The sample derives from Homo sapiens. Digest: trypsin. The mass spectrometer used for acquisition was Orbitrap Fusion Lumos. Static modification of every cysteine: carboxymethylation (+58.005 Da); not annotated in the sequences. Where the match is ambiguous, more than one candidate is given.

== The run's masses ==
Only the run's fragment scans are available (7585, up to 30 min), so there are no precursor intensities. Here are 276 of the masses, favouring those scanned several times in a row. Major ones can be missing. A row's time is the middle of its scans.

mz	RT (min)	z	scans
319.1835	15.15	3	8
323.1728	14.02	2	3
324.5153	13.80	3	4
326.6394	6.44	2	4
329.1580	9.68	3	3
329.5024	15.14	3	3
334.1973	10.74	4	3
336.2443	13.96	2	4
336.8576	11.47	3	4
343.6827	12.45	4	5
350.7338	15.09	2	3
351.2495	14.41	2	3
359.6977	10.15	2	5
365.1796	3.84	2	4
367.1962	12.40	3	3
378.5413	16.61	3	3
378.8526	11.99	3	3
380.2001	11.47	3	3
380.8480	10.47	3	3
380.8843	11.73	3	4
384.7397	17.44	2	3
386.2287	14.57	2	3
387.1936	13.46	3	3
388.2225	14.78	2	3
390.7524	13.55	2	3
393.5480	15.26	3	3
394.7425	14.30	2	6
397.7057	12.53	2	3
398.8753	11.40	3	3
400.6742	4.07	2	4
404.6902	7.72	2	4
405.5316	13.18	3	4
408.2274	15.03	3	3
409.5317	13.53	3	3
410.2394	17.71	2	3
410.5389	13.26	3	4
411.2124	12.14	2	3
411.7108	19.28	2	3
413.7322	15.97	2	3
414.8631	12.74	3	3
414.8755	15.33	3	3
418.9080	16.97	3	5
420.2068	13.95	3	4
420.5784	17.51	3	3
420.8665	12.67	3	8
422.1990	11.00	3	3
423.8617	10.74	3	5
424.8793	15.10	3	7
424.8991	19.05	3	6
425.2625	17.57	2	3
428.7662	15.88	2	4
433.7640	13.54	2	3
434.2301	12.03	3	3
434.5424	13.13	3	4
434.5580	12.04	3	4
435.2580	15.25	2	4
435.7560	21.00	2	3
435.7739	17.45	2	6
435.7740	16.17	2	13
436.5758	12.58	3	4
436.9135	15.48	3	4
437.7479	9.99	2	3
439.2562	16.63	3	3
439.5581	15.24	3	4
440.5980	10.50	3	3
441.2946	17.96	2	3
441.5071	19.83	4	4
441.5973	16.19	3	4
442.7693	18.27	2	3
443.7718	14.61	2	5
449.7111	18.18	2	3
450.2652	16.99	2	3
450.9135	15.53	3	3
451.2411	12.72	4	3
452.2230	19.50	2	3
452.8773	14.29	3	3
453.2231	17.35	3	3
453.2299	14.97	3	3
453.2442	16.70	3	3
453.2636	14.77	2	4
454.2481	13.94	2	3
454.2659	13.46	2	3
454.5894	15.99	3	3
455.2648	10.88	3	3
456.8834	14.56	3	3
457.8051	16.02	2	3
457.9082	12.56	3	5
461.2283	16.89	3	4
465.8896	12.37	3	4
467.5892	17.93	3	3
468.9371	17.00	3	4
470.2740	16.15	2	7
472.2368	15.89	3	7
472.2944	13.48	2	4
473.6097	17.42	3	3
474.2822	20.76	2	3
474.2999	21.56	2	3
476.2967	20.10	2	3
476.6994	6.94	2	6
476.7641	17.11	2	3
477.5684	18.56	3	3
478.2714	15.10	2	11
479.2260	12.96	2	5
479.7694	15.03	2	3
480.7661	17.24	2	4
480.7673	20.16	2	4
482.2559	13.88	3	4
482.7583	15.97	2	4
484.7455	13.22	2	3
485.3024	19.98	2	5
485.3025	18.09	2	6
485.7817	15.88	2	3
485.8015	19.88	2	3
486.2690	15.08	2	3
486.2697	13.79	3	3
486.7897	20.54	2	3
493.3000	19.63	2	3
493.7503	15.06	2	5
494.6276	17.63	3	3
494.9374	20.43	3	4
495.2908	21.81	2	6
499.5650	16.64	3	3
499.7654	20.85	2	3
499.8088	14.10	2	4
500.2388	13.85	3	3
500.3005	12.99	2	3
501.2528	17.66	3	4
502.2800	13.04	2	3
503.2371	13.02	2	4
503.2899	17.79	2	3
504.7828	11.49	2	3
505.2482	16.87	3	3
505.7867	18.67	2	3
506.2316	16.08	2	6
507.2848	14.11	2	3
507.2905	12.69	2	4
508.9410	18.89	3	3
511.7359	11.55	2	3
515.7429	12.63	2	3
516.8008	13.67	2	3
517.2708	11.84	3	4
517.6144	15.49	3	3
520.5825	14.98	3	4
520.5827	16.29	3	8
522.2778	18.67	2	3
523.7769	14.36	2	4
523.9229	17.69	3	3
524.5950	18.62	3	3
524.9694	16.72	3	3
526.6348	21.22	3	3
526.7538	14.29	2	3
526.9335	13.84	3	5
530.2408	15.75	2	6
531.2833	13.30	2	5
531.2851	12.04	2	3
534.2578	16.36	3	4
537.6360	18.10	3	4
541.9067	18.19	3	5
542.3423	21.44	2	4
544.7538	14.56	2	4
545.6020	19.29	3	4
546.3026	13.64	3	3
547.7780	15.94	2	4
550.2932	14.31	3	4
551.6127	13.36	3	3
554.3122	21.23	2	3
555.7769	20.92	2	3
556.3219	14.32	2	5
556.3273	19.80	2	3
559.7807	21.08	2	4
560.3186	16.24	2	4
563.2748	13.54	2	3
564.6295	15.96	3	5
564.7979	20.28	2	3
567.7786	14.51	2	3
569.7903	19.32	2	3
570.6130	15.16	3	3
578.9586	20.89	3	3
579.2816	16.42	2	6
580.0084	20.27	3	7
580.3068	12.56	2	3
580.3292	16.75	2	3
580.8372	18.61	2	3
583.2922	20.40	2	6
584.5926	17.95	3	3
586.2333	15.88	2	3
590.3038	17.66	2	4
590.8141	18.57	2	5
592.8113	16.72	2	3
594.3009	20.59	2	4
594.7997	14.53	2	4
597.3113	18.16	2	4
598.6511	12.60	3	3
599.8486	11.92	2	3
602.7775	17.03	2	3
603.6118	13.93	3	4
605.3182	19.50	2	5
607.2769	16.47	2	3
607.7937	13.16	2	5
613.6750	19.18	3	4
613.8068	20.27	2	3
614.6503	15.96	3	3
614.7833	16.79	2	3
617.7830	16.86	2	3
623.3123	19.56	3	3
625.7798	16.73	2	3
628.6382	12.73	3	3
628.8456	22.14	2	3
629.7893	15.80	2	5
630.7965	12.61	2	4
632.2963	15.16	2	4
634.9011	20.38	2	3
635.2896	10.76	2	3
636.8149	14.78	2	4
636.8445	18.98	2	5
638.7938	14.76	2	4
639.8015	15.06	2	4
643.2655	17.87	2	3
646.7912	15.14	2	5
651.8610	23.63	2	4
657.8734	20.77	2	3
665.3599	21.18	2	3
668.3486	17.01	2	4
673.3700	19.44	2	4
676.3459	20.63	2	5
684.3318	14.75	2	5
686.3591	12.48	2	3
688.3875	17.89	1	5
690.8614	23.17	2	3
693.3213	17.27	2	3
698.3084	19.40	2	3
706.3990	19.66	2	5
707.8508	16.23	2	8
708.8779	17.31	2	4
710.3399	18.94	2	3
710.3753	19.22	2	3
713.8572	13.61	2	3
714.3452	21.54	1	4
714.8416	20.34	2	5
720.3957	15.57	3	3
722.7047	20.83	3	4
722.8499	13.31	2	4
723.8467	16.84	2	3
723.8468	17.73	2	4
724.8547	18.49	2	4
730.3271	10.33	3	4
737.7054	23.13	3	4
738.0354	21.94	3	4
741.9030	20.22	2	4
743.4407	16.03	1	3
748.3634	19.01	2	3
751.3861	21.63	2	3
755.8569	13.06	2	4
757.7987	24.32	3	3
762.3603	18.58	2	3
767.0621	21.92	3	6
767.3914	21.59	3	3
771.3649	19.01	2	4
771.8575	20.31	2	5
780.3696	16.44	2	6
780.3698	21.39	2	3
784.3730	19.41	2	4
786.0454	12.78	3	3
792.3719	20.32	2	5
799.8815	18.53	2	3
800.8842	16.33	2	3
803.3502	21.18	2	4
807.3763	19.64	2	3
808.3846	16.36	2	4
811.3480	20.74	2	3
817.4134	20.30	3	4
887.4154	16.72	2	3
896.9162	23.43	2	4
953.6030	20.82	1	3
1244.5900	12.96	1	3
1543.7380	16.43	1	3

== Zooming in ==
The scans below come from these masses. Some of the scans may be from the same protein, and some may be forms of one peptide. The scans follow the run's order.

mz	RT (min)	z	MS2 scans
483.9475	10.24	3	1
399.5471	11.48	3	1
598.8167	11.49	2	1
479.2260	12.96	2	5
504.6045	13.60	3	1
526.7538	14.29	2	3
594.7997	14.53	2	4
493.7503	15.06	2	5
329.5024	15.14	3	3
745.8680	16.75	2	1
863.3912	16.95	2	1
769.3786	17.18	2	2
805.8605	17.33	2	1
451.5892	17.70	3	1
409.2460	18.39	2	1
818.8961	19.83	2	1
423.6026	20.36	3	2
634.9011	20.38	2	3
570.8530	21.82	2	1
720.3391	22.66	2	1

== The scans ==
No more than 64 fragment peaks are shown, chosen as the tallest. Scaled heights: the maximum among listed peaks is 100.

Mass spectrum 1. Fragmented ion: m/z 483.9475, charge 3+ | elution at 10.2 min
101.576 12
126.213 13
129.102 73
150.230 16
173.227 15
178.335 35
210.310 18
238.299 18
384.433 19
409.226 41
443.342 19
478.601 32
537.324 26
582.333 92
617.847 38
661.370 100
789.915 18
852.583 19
Peak identities: 409.226 (y3); 537.324 (y4); 582.333 (y11(2+)); 617.847 (y12(2+)); 661.370 (y13(2+))
Proposed peptides: {"KSAPSTGGVKKPHR": "probable"}

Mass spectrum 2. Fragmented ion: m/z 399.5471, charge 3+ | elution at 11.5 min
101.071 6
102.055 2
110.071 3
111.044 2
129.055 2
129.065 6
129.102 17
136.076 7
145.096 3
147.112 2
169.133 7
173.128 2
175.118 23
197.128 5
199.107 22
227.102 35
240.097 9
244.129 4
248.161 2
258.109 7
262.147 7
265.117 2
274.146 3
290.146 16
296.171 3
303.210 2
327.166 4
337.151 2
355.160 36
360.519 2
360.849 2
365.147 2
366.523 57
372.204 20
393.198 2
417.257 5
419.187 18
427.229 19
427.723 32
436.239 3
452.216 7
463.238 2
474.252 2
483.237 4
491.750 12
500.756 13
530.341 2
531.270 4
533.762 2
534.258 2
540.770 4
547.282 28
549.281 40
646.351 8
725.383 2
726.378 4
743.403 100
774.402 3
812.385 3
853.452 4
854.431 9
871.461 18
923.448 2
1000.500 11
Peak identities: 175.118 (y1); 290.146 (y2); 419.187 (y3); 547.282 (y4); 274.146 (y4(2+)); 646.351 (y5); 743.403 (y6); 372.204 (y6(2+)); 871.461 (y7); 436.239 (y7(2+)); 1000.500 (y8); 500.756 (y8(2+)); 549.281 (y9(2+)); 366.523 (y9(3+)); 197.128 (b2); 726.378 (y6-NH3); 853.452 (y7-H2O); 854.431 (y7-NH3); 427.229 (y7-H2O(2+)); 427.723 (y7-NH3(2+)); 491.750 (y8-H2O(2+)); 540.770 (y9-NH3(2+)); 534.258 (b5-NH3); 169.133 (a2); 199.107 (internal PE-CO); 227.102 (internal PE); 240.097 (internal EQ-H2O); 258.109 (internal EQ); 337.151 (internal PEQ-H2O); 355.160 (internal PEQ); 452.216 (internal PEQP); 101.071 (imm(Q)); 102.055 (imm(E))
Proposed peptides: {"VPEQPVKEDR": "secure"}

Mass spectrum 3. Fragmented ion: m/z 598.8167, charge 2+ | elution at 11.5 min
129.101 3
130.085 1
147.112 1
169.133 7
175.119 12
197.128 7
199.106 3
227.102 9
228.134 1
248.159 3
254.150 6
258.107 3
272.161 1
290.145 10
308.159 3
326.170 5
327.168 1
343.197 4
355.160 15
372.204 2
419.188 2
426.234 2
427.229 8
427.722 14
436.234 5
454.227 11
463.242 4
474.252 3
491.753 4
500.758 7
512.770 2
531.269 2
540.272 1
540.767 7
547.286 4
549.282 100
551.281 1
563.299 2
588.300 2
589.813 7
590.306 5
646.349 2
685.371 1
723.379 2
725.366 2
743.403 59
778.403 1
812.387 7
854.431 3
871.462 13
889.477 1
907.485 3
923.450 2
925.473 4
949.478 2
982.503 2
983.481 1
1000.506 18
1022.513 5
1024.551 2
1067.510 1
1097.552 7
The same neutral mass as scan 2, in a different charge state and at about the same time. Recurring here: scan 2's y5, y6, y6(2+), y7, y7(2+), y8, y8(2+) and y9(2+).
Peak identities: 175.119 (y1); 290.145 (y2); 419.188 (y3); 547.286 (y4); 646.349 (y5); 743.403 (y6); 372.204 (y6(2+)); 871.462 (y7); 436.234 (y7(2+)); 1000.506 (y8); 500.758 (y8(2+)); 1097.552 (y9); 549.282 (y9(2+)); 197.128 (b2); 326.170 (b3); 454.227 (b4); 551.281 (b5); 907.485 (b8); 1022.513 (b9); 854.431 (y7-NH3); 427.229 (y7-H2O(2+)); 427.722 (y7-NH3(2+)); 983.481 (y8-NH3); 491.753 (y8-H2O(2+)); 540.272 (y9-H2O(2+)); 540.767 (y9-NH3(2+)); 308.159 (b3-H2O); 889.477 (b8-H2O); 169.133 (a2); 426.234 (a4); 589.813 (parent-H2O(2+)); 590.306 (parent-NH3(2+)); 199.106 (internal PE-CO); 227.102 (internal PE); 258.107 (internal EQ); 355.160 (internal PEQ)
Proposed peptides: {"VPEQPVKEDR": "secure"}

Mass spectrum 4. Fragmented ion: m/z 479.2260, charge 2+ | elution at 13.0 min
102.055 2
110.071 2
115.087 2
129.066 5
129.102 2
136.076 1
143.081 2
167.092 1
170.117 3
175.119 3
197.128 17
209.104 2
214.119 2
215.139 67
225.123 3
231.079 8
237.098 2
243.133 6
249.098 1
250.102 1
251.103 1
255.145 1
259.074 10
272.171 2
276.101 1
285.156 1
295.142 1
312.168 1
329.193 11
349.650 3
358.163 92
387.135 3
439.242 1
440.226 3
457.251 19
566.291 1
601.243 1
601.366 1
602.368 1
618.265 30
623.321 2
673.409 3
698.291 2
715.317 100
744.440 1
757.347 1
Peak identities: 175.119 (y1); 272.171 (y2); 329.193 (y3); 457.251 (y4); 618.265 (y5); 715.317 (y6); 358.163 (y6(2+)); 243.133 (b2); 255.145 (y2-NH3); 312.168 (y3-NH3); 439.242 (y4-H2O); 440.226 (y4-NH3); 601.243 (y5-NH3); 698.291 (y6-NH3); 349.650 (y6-NH3(2+)); 225.123 (b2-H2O); 102.055 (a1); 215.139 (a2); 231.079 (internal PC-CO); 259.074 (internal PC); 387.135 (internal PCQ)
Proposed peptides: {"EIPCQGPR": "secure"}

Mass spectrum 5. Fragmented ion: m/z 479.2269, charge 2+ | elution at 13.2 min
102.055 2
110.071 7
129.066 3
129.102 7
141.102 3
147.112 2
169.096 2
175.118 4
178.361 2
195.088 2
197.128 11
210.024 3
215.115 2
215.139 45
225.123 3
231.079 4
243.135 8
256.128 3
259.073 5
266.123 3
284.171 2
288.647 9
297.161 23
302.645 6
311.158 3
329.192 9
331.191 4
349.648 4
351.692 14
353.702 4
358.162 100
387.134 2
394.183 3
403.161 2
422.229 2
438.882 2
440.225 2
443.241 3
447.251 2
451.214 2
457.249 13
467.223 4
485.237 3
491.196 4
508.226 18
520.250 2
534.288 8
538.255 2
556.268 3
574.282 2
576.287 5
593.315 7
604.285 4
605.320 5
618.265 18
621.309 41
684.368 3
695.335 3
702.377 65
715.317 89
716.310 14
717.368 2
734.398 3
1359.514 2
The same precursor as scan 4 and at about the same time. The peaks in common include that scan's b2, y1, y3, y4, y5, y6 and y6(2+).
Peak identities: 175.118 (y1); 329.192 (y3); 457.249 (y4); 618.265 (y5); 715.317 (y6); 358.162 (y6(2+)); 243.135 (b2); 440.225 (y4-NH3); 349.648 (y6-NH3(2+)); 225.123 (b2-H2O); 102.055 (a1); 215.139 (a2); 231.079 (internal PC-CO); 259.073 (internal PC); 387.134 (internal PCQ)
Proposed peptides: {"EIPCQGPR": "secure"}

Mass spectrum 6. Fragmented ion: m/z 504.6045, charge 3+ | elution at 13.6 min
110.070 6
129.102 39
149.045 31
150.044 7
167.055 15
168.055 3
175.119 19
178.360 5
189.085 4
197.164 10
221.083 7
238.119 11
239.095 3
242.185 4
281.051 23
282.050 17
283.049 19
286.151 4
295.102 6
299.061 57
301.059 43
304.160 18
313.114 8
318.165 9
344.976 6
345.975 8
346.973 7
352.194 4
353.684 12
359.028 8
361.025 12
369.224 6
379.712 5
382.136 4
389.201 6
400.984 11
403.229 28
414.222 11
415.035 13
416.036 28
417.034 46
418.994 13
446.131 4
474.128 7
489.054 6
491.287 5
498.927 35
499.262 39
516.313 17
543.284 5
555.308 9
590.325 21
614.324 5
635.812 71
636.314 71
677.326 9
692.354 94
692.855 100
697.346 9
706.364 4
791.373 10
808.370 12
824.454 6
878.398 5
Peak identities: 175.119 (y1); 369.224 (y3); 543.284 (y5); 614.324 (y6); 824.454 (y8); 555.308 (y10(2+)); 635.812 (y11(2+)); 692.354 (y12(2+)); 242.185 (b2); 352.194 (y3-NH3); 498.927 (parent-NH3(3+)); 499.262 (parent-NH3(3+) 13C); 636.314 (y11(2+) 13C); 692.855 (y12(2+) 13C)
Proposed peptides: {"KLCERPLASSPPR": "secure"}

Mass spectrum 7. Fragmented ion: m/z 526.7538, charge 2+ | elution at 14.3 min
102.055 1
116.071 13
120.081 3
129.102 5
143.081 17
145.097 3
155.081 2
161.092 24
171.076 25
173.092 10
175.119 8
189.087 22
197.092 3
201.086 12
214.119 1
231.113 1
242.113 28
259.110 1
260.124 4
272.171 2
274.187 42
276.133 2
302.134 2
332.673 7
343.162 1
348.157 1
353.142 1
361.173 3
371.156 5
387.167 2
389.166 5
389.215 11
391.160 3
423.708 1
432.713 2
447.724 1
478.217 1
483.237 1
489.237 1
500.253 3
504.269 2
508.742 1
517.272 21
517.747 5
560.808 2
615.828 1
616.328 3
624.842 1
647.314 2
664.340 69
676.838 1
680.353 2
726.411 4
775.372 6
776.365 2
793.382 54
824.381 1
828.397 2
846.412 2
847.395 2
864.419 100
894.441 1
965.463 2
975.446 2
Peak identities: 175.119 (y1); 274.187 (y2); 389.215 (y3); 517.272 (y4); 664.340 (y5); 332.673 (y5(2+)); 793.382 (y6); 864.419 (y7); 432.713 (y7(2+)); 965.463 (y8); 483.237 (y8(2+)); 189.087 (b2); 260.124 (b3); 389.166 (b4); 647.314 (y5-NH3); 775.372 (y6-H2O); 846.412 (y7-H2O); 847.395 (y7-NH3); 423.708 (y7-H2O(2+)); 171.076 (b2-H2O); 242.113 (b3-H2O); 371.156 (b4-H2O); 161.092 (a2); 361.173 (a4); 517.747 (parent-H2O(2+)); 145.097 (internal TA-CO); 155.081 (internal TA-H2O); 173.092 (internal TA); 201.086 (internal AE); 276.133 (internal FQ); 302.134 (internal TAE); 343.162 (internal QDV); 348.157 (internal AEF); 391.160 (internal FQD); 102.055 (imm(E)); 120.081 (imm(F))
Proposed peptides: {"STAEFQDVR": "secure"}

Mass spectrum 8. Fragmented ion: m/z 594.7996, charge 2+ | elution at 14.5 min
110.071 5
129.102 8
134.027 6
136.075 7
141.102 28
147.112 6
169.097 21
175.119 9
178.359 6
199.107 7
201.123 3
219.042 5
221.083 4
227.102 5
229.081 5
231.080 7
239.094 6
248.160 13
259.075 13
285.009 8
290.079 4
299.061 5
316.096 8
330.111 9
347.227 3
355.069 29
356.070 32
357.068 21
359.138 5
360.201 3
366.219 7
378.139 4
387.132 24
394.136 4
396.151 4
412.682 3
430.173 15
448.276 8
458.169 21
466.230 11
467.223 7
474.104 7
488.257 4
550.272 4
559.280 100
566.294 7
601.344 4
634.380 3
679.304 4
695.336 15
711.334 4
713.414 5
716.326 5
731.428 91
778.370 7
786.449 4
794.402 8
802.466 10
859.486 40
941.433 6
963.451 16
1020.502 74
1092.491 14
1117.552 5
Peak identities: 147.112 (y1); 248.160 (y2); 347.227 (y3); 448.276 (y4); 634.380 (y6); 731.428 (y7); 366.219 (y7(2+)); 802.466 (y8); 859.486 (y9); 1020.502 (y10); 1117.552 (y11); 559.280 (y11(2+)); 169.097 (b2); 330.111 (b3); 387.132 (b4); 458.169 (b5); 941.433 (b10); 129.102 (y1-H2O); 713.414 (y7-H2O); 550.272 (y11-H2O(2+)); 141.102 (a2); 359.138 (a4); 430.173 (a5); 201.123 (internal VT); 219.042 (internal CG); 231.080 (internal PC-CO); 259.075 (internal PC); 290.079 (internal CGA); 316.096 (internal PCG)
Proposed peptides: {"APCGAPSVTVTK": "secure"}

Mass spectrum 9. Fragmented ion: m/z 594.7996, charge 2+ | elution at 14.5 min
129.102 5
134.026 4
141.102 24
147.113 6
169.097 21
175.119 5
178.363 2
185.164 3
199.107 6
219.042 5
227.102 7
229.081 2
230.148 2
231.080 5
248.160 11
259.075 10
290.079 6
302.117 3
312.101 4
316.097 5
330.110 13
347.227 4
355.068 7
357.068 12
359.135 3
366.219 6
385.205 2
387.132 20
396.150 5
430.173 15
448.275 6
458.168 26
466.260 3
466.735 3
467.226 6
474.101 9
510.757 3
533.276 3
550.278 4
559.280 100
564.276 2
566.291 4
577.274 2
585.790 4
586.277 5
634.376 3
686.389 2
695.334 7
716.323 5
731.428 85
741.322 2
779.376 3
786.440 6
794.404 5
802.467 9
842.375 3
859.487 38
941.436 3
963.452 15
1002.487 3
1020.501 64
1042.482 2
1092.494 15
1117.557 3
Same precursor as scan 8 and at about the same time. Shared peaks include scan 8's y6, y7, y7(2+), y8, y9, y10, y11 and y11(2+).
Peak identities: 147.113 (y1); 248.160 (y2); 347.227 (y3); 448.275 (y4); 634.376 (y6); 731.428 (y7); 366.219 (y7(2+)); 802.467 (y8); 859.487 (y9); 1020.501 (y10); 510.757 (y10(2+)); 1117.557 (y11); 559.280 (y11(2+)); 169.097 (b2); 330.110 (b3); 387.132 (b4); 458.168 (b5); 741.322 (b8); 842.375 (b9); 941.436 (b10); 1042.482 (b11); 129.102 (y1-H2O); 230.148 (y2-H2O); 1002.487 (y10-H2O); 550.278 (y11-H2O(2+)); 312.101 (b3-H2O); 141.102 (a2); 302.117 (a3); 359.135 (a4); 430.173 (a5); 585.790 (parent-H2O(2+)); 219.042 (internal CG); 231.080 (internal PC-CO); 259.075 (internal PC); 290.079 (internal CGA); 316.097 (internal PCG); 385.205 (internal PSVT)
Proposed peptides: {"APCGAPSVTVTK": "secure"}

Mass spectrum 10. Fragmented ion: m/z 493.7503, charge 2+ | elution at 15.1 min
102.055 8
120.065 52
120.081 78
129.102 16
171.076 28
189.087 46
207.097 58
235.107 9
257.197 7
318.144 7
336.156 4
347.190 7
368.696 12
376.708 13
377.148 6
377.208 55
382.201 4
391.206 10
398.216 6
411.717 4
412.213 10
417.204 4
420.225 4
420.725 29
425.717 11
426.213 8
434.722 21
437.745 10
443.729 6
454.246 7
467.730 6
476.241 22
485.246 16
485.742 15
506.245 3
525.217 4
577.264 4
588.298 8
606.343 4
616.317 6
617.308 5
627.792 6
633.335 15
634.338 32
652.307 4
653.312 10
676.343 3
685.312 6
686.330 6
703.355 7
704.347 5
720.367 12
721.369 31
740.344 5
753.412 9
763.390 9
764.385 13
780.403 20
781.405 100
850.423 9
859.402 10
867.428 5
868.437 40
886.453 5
Peak identities: 120.065 (y1); 207.097 (y2); 257.197 (b2); 633.335 (b6); 780.403 (b7); 867.428 (b8); 102.055 (y1-H2O); 189.087 (y2-H2O); 336.156 (y3-H2O); 377.148 (internal DGGF); 120.081 (imm(F))
Proposed peptides: {"KKDGGFFST": "secure"}

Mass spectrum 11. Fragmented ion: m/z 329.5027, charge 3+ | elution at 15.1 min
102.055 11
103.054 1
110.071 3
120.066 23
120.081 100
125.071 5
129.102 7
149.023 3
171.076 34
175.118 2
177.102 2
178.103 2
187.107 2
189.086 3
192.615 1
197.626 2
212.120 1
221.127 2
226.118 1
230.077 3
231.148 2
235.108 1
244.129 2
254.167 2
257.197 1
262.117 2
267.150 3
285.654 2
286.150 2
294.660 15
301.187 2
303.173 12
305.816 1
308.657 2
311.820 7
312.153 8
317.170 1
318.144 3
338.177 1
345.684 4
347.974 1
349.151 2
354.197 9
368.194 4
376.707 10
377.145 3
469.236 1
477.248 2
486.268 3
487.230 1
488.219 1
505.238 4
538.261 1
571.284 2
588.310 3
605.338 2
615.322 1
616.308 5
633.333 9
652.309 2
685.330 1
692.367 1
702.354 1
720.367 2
The same neutral mass as scan 10, in a different charge state and at about the same time. The peaks in common include that scan's b2, b6 and y1.
Peak identities: 120.066 (y1); 257.197 (b2); 129.102 (b2(2+)); 486.268 (b5); 633.333 (b6); 317.170 (b6(2+)); 102.055 (y1-H2O); 189.086 (y2-H2O); 178.103 (b3-NH3(2+)); 469.236 (b5-NH3); 615.322 (b6-H2O); 616.308 (b6-NH3); 308.657 (b6-NH3(2+)); 605.338 (a6); 230.077 (internal DGG); 235.108 (internal FS); 244.129 (internal KD); 262.117 (internal GGF); 377.145 (internal DGGF); 120.081 (imm(F))
Proposed peptides: {"KKDGGFFST": "probable"}

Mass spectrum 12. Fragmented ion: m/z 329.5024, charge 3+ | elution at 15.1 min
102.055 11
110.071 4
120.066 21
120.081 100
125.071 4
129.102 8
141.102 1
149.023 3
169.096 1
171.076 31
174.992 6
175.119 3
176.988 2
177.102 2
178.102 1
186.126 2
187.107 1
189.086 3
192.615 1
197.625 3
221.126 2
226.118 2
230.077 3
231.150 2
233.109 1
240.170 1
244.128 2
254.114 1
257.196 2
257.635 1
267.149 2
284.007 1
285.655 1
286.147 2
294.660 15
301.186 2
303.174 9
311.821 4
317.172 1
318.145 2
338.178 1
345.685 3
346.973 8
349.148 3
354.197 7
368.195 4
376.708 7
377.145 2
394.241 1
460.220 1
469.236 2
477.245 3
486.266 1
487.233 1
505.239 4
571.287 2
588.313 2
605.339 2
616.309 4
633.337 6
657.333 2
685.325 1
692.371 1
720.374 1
Same neutral mass as scan 10, in a different charge state and at about the same time. Recurring here: that scan's b2, b6 and y1.
Peak identities: 120.066 (y1); 257.196 (b2); 129.102 (b2(2+)); 486.266 (b5); 633.337 (b6); 317.172 (b6(2+)); 102.055 (y1-H2O); 189.086 (y2-H2O); 240.170 (b2-NH3); 178.102 (b3-NH3(2+)); 469.236 (b5-NH3); 616.309 (b6-NH3); 605.339 (a6); 230.077 (internal DGG); 244.128 (internal KD); 377.145 (internal DGGF); 120.081 (imm(F))
Proposed peptides: {"KKDGGFFST": "probable"}

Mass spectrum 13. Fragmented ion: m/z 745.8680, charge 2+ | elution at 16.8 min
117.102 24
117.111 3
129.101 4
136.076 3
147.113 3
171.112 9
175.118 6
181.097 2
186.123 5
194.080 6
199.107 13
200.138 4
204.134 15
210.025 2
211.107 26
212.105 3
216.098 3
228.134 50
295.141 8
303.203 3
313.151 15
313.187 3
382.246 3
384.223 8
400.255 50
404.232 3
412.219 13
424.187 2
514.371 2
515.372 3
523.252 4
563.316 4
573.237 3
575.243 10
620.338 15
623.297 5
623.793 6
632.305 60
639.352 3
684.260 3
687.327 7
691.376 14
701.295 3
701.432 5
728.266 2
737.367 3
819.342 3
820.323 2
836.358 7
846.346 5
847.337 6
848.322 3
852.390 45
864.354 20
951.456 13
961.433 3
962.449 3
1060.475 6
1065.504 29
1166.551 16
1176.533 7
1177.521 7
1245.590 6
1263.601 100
Peak identities: 147.113 (y1); 204.134 (y2); 303.203 (y3); 400.255 (y4); 563.316 (y5); 620.338 (y6); 691.376 (y7); 852.390 (y8); 951.456 (y9); 1065.504 (y10); 1166.551 (y11); 1263.601 (y12); 632.305 (y12(2+)); 228.134 (b2); 129.101 (y1-H2O); 186.123 (y2-H2O); 382.246 (y4-H2O); 1245.590 (y12-H2O); 623.297 (y12-H2O(2+)); 623.793 (y12-NH3(2+)); 687.327 (y13-H2O(2+)); 211.107 (b2-NH3); 523.252 (b5-NH3); 200.138 (a2); 171.112 (internal PT-CO); 181.097 (internal PT-H2O); 199.107 (internal PT); 216.098 (internal TN); 295.141 (internal PTN-H2O); 313.151 (internal PTN); 412.219 (internal PTNV); 573.237 (internal PTNVC); 136.076 (imm(Y))
Proposed peptides: {"VQPTNVCAGYPVGK": "secure"}

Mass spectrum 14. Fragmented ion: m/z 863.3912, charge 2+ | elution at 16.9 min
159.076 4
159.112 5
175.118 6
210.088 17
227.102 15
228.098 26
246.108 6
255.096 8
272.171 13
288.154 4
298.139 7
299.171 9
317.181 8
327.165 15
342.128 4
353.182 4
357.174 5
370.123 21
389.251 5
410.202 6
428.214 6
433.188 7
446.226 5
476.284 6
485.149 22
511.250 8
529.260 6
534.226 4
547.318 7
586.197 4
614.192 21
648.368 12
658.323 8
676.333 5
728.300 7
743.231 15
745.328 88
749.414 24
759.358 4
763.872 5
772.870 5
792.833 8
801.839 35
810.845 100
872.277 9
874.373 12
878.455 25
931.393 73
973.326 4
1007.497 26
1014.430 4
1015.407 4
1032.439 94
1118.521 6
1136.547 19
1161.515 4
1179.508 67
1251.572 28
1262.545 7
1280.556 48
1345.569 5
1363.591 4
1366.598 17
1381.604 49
Peak identities: 175.118 (y1); 272.171 (y2); 433.188 (y3); 745.328 (y6); 874.373 (y7); 931.393 (y8); 1032.439 (y9); 1179.508 (y10); 1280.556 (y11); 1381.604 (y12); 159.076 (b2); 246.108 (b3); 446.226 (b5); 728.300 (y6-NH3); 1014.430 (y9-H2O); 1015.407 (y9-NH3); 1262.545 (y11-H2O); 1363.591 (y12-H2O); 228.098 (b3-H2O); 327.165 (b4-H2O); 428.214 (b5-H2O); 529.260 (b6-H2O); 676.333 (b7-H2O); 227.102 (internal EP); 288.154 (internal SVT)
Proposed peptides: {"ASSVTTFTGEPNTCPR": "secure"}

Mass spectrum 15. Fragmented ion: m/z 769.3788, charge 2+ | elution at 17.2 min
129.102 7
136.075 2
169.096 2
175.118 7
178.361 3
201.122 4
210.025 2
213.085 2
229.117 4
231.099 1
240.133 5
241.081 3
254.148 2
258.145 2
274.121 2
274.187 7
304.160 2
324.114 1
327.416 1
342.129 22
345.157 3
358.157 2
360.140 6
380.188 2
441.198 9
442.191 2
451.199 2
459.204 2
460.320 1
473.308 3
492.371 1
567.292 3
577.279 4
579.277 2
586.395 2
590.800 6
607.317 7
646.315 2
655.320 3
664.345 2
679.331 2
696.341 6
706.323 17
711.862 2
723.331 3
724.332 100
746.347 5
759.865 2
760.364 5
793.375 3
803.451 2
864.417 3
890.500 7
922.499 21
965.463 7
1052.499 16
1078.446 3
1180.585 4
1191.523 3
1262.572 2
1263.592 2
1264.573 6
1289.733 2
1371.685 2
Against scan 7, the neutral mass is about 485.25 Da heavier. The peaks in common include that scan's y1, y2, y5, y6, y7 and y8.
Peak identities: 175.118 (y1); 274.187 (y2); 664.345 (y5); 793.375 (y6); 864.417 (y7); 965.463 (y8); 1052.499 (y9); 1180.585 (y10); 590.800 (y10(2+)); 655.320 (y11(2+)); 711.862 (y12(2+)); 229.117 (b2); 358.157 (b3); 1264.573 (b11); 646.315 (y11-H2O(2+)); 201.122 (a2); 760.364 (parent-H2O(2+))
Proposed peptides: {"DLEKSTAEFQDVR": "secure"}

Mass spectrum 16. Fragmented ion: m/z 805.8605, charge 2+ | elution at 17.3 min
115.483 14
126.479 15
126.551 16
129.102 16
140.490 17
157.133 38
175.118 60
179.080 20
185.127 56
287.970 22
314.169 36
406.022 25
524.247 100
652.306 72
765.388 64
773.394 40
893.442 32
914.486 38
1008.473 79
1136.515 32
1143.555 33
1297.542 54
Peak identities: 175.118 (y1); 524.247 (y4); 652.306 (y5); 765.388 (y6); 893.442 (y7); 1008.473 (y8); 1136.515 (y9); 1297.542 (y10); 185.127 (b2); 314.169 (b3); 157.133 (a2)
Proposed peptides: {"LAECQDQLQGYER": "secure"}

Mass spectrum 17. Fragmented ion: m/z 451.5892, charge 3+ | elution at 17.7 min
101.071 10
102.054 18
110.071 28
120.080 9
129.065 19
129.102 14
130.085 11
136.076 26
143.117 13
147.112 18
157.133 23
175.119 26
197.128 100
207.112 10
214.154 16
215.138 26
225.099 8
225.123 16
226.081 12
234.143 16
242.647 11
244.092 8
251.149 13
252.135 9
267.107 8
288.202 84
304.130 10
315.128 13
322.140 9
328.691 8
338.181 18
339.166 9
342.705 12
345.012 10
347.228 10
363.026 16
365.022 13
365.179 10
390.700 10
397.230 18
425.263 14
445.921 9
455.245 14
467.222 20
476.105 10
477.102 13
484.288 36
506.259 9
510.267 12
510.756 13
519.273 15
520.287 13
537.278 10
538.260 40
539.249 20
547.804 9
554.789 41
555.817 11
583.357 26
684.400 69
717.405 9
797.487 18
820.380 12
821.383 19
Peak identities: 147.112 (y1); 234.143 (y2); 347.228 (y3); 484.288 (y4); 242.647 (y4(2+)); 583.357 (y5); 684.400 (y6); 342.705 (y6(2+)); 797.487 (y7); 129.102 (y1-H2O); 130.085 (y1-NH3); 225.123 (b2-NH3); 467.222 (b4-H2O); 538.260 (b5-H2O); 539.249 (b5-NH3); 101.071 (a1); 214.154 (a2); 315.128 (internal ENA); 338.181 (internal TVH); 102.054 (imm(E)); 110.071 (imm(H))
Proposed peptides: {"QLENALTVHLSK": "secure"}

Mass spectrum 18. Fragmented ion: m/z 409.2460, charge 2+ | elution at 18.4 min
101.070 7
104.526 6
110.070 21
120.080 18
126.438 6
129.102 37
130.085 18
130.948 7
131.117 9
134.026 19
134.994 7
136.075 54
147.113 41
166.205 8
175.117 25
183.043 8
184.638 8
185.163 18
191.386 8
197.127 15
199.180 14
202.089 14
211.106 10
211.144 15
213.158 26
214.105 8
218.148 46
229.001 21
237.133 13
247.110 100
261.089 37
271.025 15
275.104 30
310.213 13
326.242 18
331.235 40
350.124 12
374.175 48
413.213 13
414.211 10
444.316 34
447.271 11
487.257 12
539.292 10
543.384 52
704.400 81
Peak identities: 147.113 (y1); 218.148 (y2); 331.235 (y3); 444.316 (y4); 543.384 (y5); 704.400 (y6); 275.104 (b2); 374.175 (b3); 487.257 (b4); 129.102 (y1-H2O); 130.085 (y1-NH3); 247.110 (a2); 185.163 (internal VI-CO); 213.158 (internal VI); 261.089 (internal CV); 326.242 (internal VII)
Proposed peptides: {"LCVIIAK": "secure"}

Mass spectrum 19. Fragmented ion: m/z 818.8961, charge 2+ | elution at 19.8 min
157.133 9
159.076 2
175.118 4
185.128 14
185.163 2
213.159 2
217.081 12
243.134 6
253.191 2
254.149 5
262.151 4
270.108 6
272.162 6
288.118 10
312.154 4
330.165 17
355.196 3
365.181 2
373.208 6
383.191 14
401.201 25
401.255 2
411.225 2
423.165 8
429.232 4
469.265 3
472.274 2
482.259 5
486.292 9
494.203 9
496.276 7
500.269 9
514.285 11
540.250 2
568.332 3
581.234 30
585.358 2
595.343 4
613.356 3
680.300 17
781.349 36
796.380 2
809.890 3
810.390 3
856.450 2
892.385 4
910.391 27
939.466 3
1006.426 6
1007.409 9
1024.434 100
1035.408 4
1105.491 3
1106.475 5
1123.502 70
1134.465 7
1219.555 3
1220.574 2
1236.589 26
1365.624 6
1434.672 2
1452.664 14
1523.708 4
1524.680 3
Peak identities: 175.118 (y1); 262.151 (y2); 423.165 (y3); 494.203 (y4); 581.234 (y5); 680.300 (y6); 781.349 (y7); 910.391 (y8); 1024.434 (y9); 1123.502 (y10); 1236.589 (y11); 1365.624 (y12); 1452.664 (y13); 1523.708 (y14); 185.128 (b2); 272.162 (b3); 401.201 (b4); 514.285 (b5); 613.356 (b6); 856.450 (b8); 892.385 (y8-H2O); 1006.426 (y9-H2O); 1007.409 (y9-NH3); 1105.491 (y10-H2O); 1106.475 (y10-NH3); 1219.555 (y11-NH3); 254.149 (b3-H2O); 383.191 (b4-H2O); 496.276 (b5-H2O); 595.343 (b6-H2O); 939.466 (b9-H2O); 157.133 (a2); 373.208 (a4); 486.292 (a5); 585.358 (a6); 809.890 (parent-H2O(2+)); 810.390 (parent-NH3(2+)); 159.076 (internal AS); 185.163 (internal LV-CO); 213.159 (internal LV); 217.081 (internal SE); 243.134 (internal EL); 270.108 (internal ASE-H2O); 288.118 (internal ASE); 312.154 (internal SEL-H2O); 330.165 (internal SEL); 429.232 (internal SELV)
Proposed peptides: {"IASELVNETVSACSR": "secure"}

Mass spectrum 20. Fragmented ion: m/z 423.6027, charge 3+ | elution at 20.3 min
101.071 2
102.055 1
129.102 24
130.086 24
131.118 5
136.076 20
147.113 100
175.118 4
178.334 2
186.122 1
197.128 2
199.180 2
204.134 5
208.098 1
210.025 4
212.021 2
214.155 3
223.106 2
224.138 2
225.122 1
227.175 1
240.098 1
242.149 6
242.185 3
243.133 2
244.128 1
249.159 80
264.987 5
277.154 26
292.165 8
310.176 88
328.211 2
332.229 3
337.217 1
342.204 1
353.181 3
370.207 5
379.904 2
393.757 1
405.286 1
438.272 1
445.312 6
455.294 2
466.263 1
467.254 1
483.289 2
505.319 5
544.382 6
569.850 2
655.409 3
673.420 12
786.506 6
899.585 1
Peak identities: 147.113 (y1); 204.134 (y2); 332.229 (y3); 445.312 (y4); 544.382 (y5); 673.420 (y6); 337.217 (y6(2+)); 786.506 (y7); 393.757 (y7(2+)); 899.585 (y8); 242.149 (b2); 370.207 (b3); 483.289 (b4); 129.102 (y1-H2O); 130.086 (y1-NH3); 186.122 (y2-H2O); 655.409 (y6-H2O); 328.211 (y6-H2O(2+)); 505.319 (y9-H2O(2+)); 569.850 (y10-NH3(2+)); 224.138 (b2-H2O); 225.122 (b2-NH3); 353.181 (b3-NH3); 466.263 (b4-NH3); 214.155 (a2); 455.294 (a4); 199.180 (internal LI-CO); 227.175 (internal LI); 242.185 (internal LK); 243.133 (internal IE); 342.204 (internal IEV); 101.071 (imm(Q)); 102.055 (imm(E))
Proposed peptides: {"LQQLIEVLKGK": "secure"}

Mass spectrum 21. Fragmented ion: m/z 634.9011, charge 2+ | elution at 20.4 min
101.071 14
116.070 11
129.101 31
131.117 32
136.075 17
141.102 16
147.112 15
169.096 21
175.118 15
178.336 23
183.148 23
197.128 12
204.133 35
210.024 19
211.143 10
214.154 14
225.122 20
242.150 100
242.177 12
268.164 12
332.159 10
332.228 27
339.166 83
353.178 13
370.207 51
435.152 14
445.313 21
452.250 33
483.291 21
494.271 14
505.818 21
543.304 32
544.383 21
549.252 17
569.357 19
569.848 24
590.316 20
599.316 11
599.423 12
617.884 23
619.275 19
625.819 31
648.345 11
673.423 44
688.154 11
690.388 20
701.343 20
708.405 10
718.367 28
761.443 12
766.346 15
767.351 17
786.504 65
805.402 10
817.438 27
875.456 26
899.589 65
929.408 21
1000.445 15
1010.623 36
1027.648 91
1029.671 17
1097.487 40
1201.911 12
Same neutral mass as scan 20, at another charge and at about the same time. Recurring here: that scan's y1, y2, y3, y4, y5, y6, y7 and y8.
Peak identities: 147.112 (y1); 204.133 (y2); 332.228 (y3); 445.313 (y4); 544.383 (y5); 673.423 (y6); 786.504 (y7); 899.589 (y8); 1027.648 (y9); 242.150 (b2); 370.207 (b3); 483.291 (b4); 129.101 (y1-H2O); 1010.623 (y9-NH3); 505.818 (y9-NH3(2+)); 569.357 (y10-H2O(2+)); 569.848 (y10-NH3(2+)); 225.122 (b2-NH3); 353.178 (b3-NH3); 214.154 (a2); 101.071 (imm(Q))
Proposed peptides: {"LQQLIEVLKGK": "secure"}
Apparently also in the isolation window: VHSAVITVPAYFNDSQR (3+, m/z 635.33): 175.118 (y1); 494.271 (b5); 619.275 (y5); 708.405 (b7); 766.346 (y6); 929.408 (y7); 1000.445 (y8)

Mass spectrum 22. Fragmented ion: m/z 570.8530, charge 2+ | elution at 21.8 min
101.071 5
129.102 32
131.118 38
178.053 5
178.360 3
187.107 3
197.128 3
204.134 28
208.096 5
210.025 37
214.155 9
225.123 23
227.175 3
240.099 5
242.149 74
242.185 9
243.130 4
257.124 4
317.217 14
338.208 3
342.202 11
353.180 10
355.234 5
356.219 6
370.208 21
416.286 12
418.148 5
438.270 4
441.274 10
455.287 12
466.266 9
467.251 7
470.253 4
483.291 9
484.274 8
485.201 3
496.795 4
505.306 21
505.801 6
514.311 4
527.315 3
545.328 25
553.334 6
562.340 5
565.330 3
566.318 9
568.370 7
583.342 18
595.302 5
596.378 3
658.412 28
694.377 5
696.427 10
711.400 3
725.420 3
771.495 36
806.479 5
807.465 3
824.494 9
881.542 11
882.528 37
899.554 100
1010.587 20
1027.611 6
Compared with scan 20, the neutral mass is about 128.09 Da lighter. The peaks in common include that scan's b2, b3 and b4. Moved by the same mass: that scan's y3 to 204.134 (y2 here), y4 to 317.217 (y3 here), y5 to 416.286 (y4 here), y6 to 545.328 (y5 here), y7 to 658.412 (y6 here).
Peak identities: 204.134 (y2); 317.217 (y3); 416.286 (y4); 545.328 (y5); 658.412 (y6); 771.495 (y7); 899.554 (y8); 1027.611 (y9); 514.311 (y9(2+)); 242.149 (b2); 370.208 (b3); 483.291 (b4); 596.378 (b5); 725.420 (b6); 824.494 (b7); 187.107 (y2-NH3); 527.315 (y5-H2O); 881.542 (y8-H2O); 882.528 (y8-NH3); 441.274 (y8-H2O(2+)); 1010.587 (y9-NH3); 505.306 (y9-H2O(2+)); 505.801 (y9-NH3(2+)); 225.123 (b2-NH3); 353.180 (b3-NH3); 466.266 (b4-NH3); 806.479 (b7-H2O); 807.465 (b7-NH3); 214.155 (a2); 562.340 (parent-NH3(2+)); 227.175 (internal LI); 242.185 (internal LK); 257.124 (internal QQ); 338.208 (internal LIE-H2O); 342.202 (internal IEV); 355.234 (internal QLI); 356.219 (internal LIE); 455.287 (internal LIEV); 484.274 (internal QLIE); 101.071 (imm(Q))
Proposed peptides: {"LQQLIEVLKG": "secure"}

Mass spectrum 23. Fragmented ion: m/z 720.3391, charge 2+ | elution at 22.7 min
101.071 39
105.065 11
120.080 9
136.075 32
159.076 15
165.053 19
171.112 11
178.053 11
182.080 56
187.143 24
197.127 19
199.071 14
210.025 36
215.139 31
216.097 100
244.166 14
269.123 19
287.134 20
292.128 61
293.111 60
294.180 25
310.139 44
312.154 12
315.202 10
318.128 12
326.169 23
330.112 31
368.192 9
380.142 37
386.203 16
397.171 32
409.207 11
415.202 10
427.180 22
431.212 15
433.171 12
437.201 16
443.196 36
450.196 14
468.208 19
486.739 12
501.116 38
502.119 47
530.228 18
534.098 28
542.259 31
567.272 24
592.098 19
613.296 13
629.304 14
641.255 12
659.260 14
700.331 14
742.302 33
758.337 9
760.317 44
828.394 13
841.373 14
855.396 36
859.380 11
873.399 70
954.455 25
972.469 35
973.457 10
Peak identities: 182.080 (y1); 310.139 (y2); 397.171 (y3); 468.208 (y4); 567.272 (y5); 215.139 (b2); 431.212 (b4); 760.317 (b7); 873.399 (b8); 972.469 (b9); 292.128 (y2-H2O); 293.111 (y2-NH3); 380.142 (y3-NH3); 450.196 (y4-H2O); 197.127 (b2-H2O); 326.169 (b3-H2O); 742.302 (b7-H2O); 855.396 (b8-H2O); 954.455 (b9-H2O); 187.143 (a2); 159.076 (internal AS); 171.112 (internal VA); 216.097 (internal SQ); 269.123 (internal ASQ-H2O); 287.134 (internal ASQ); 318.128 (internal TES); 330.112 (internal PCA); 386.203 (internal VASQ); 443.196 (internal PCAL); 613.296 (internal PCALVA); 101.071 (imm(Q)); 136.075 (imm(Y))
Proposed peptides: {"LTESPCALVASQY": "secure"}

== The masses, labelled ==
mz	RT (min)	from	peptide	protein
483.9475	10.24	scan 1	KSAPSTGGVKKPHR	H3-3A
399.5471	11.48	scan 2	VPEQPVKEDR	AKAP3
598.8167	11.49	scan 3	VPEQPVKEDR	AKAP3
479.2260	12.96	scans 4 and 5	EIPCQGPR	AKAP3
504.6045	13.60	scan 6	KLCERPLASSPPR	AKAP3
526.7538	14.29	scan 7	STAEFQDVR	AKAP3
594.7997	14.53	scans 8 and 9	APCGAPSVTVTK	ODF2
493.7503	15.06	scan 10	KKDGGFFST	CFAP276
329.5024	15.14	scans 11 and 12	KKDGGFFST	CFAP276
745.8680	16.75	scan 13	VQPTNVCAGYPVGK	ACR
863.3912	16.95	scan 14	ASSVTTFTGEPNTCPR	CRIP2
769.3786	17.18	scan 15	DLEKSTAEFQDVR	AKAP3
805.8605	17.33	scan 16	LAECQDQLQGYER	ODF2
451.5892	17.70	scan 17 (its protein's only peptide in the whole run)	QLENALTVHLSK	SPATA31D3 (or a close relative) (rests on one peptide)
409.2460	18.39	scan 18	LCVIIAK	AKAP3
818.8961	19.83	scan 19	IASELVNETVSACSR	AKAP3
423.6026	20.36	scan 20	LQQLIEVLKGK	ACR
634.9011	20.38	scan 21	LQQLIEVLKGK	ACR
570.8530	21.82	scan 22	LQQLIEVLKG	ACR
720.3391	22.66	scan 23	LTESPCALVASQY	HSP90B1

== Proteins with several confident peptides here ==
- Scans 2, 3, 4, 5, 6, 7, 15, 18 and 19: 7 peptides of A-kinase anchor protein 3 (AKAP3, O75969). These scans cover residues 48-60, 105-112, 174-188, 617-639 and 680-686 of its 853 residues.
- Scans 8, 9 and 16: 2 peptides of Outer dense fiber protein 2 (ODF2, Q5BJF6). These scans cover residues 31-42 and 610-622 of its 829 residues.
- Scans 13, 20, 21 and 22: 3 peptides of Acrosin (ACR, P10323). These scans cover residues 219-232 and 388-398 of its 421 residues.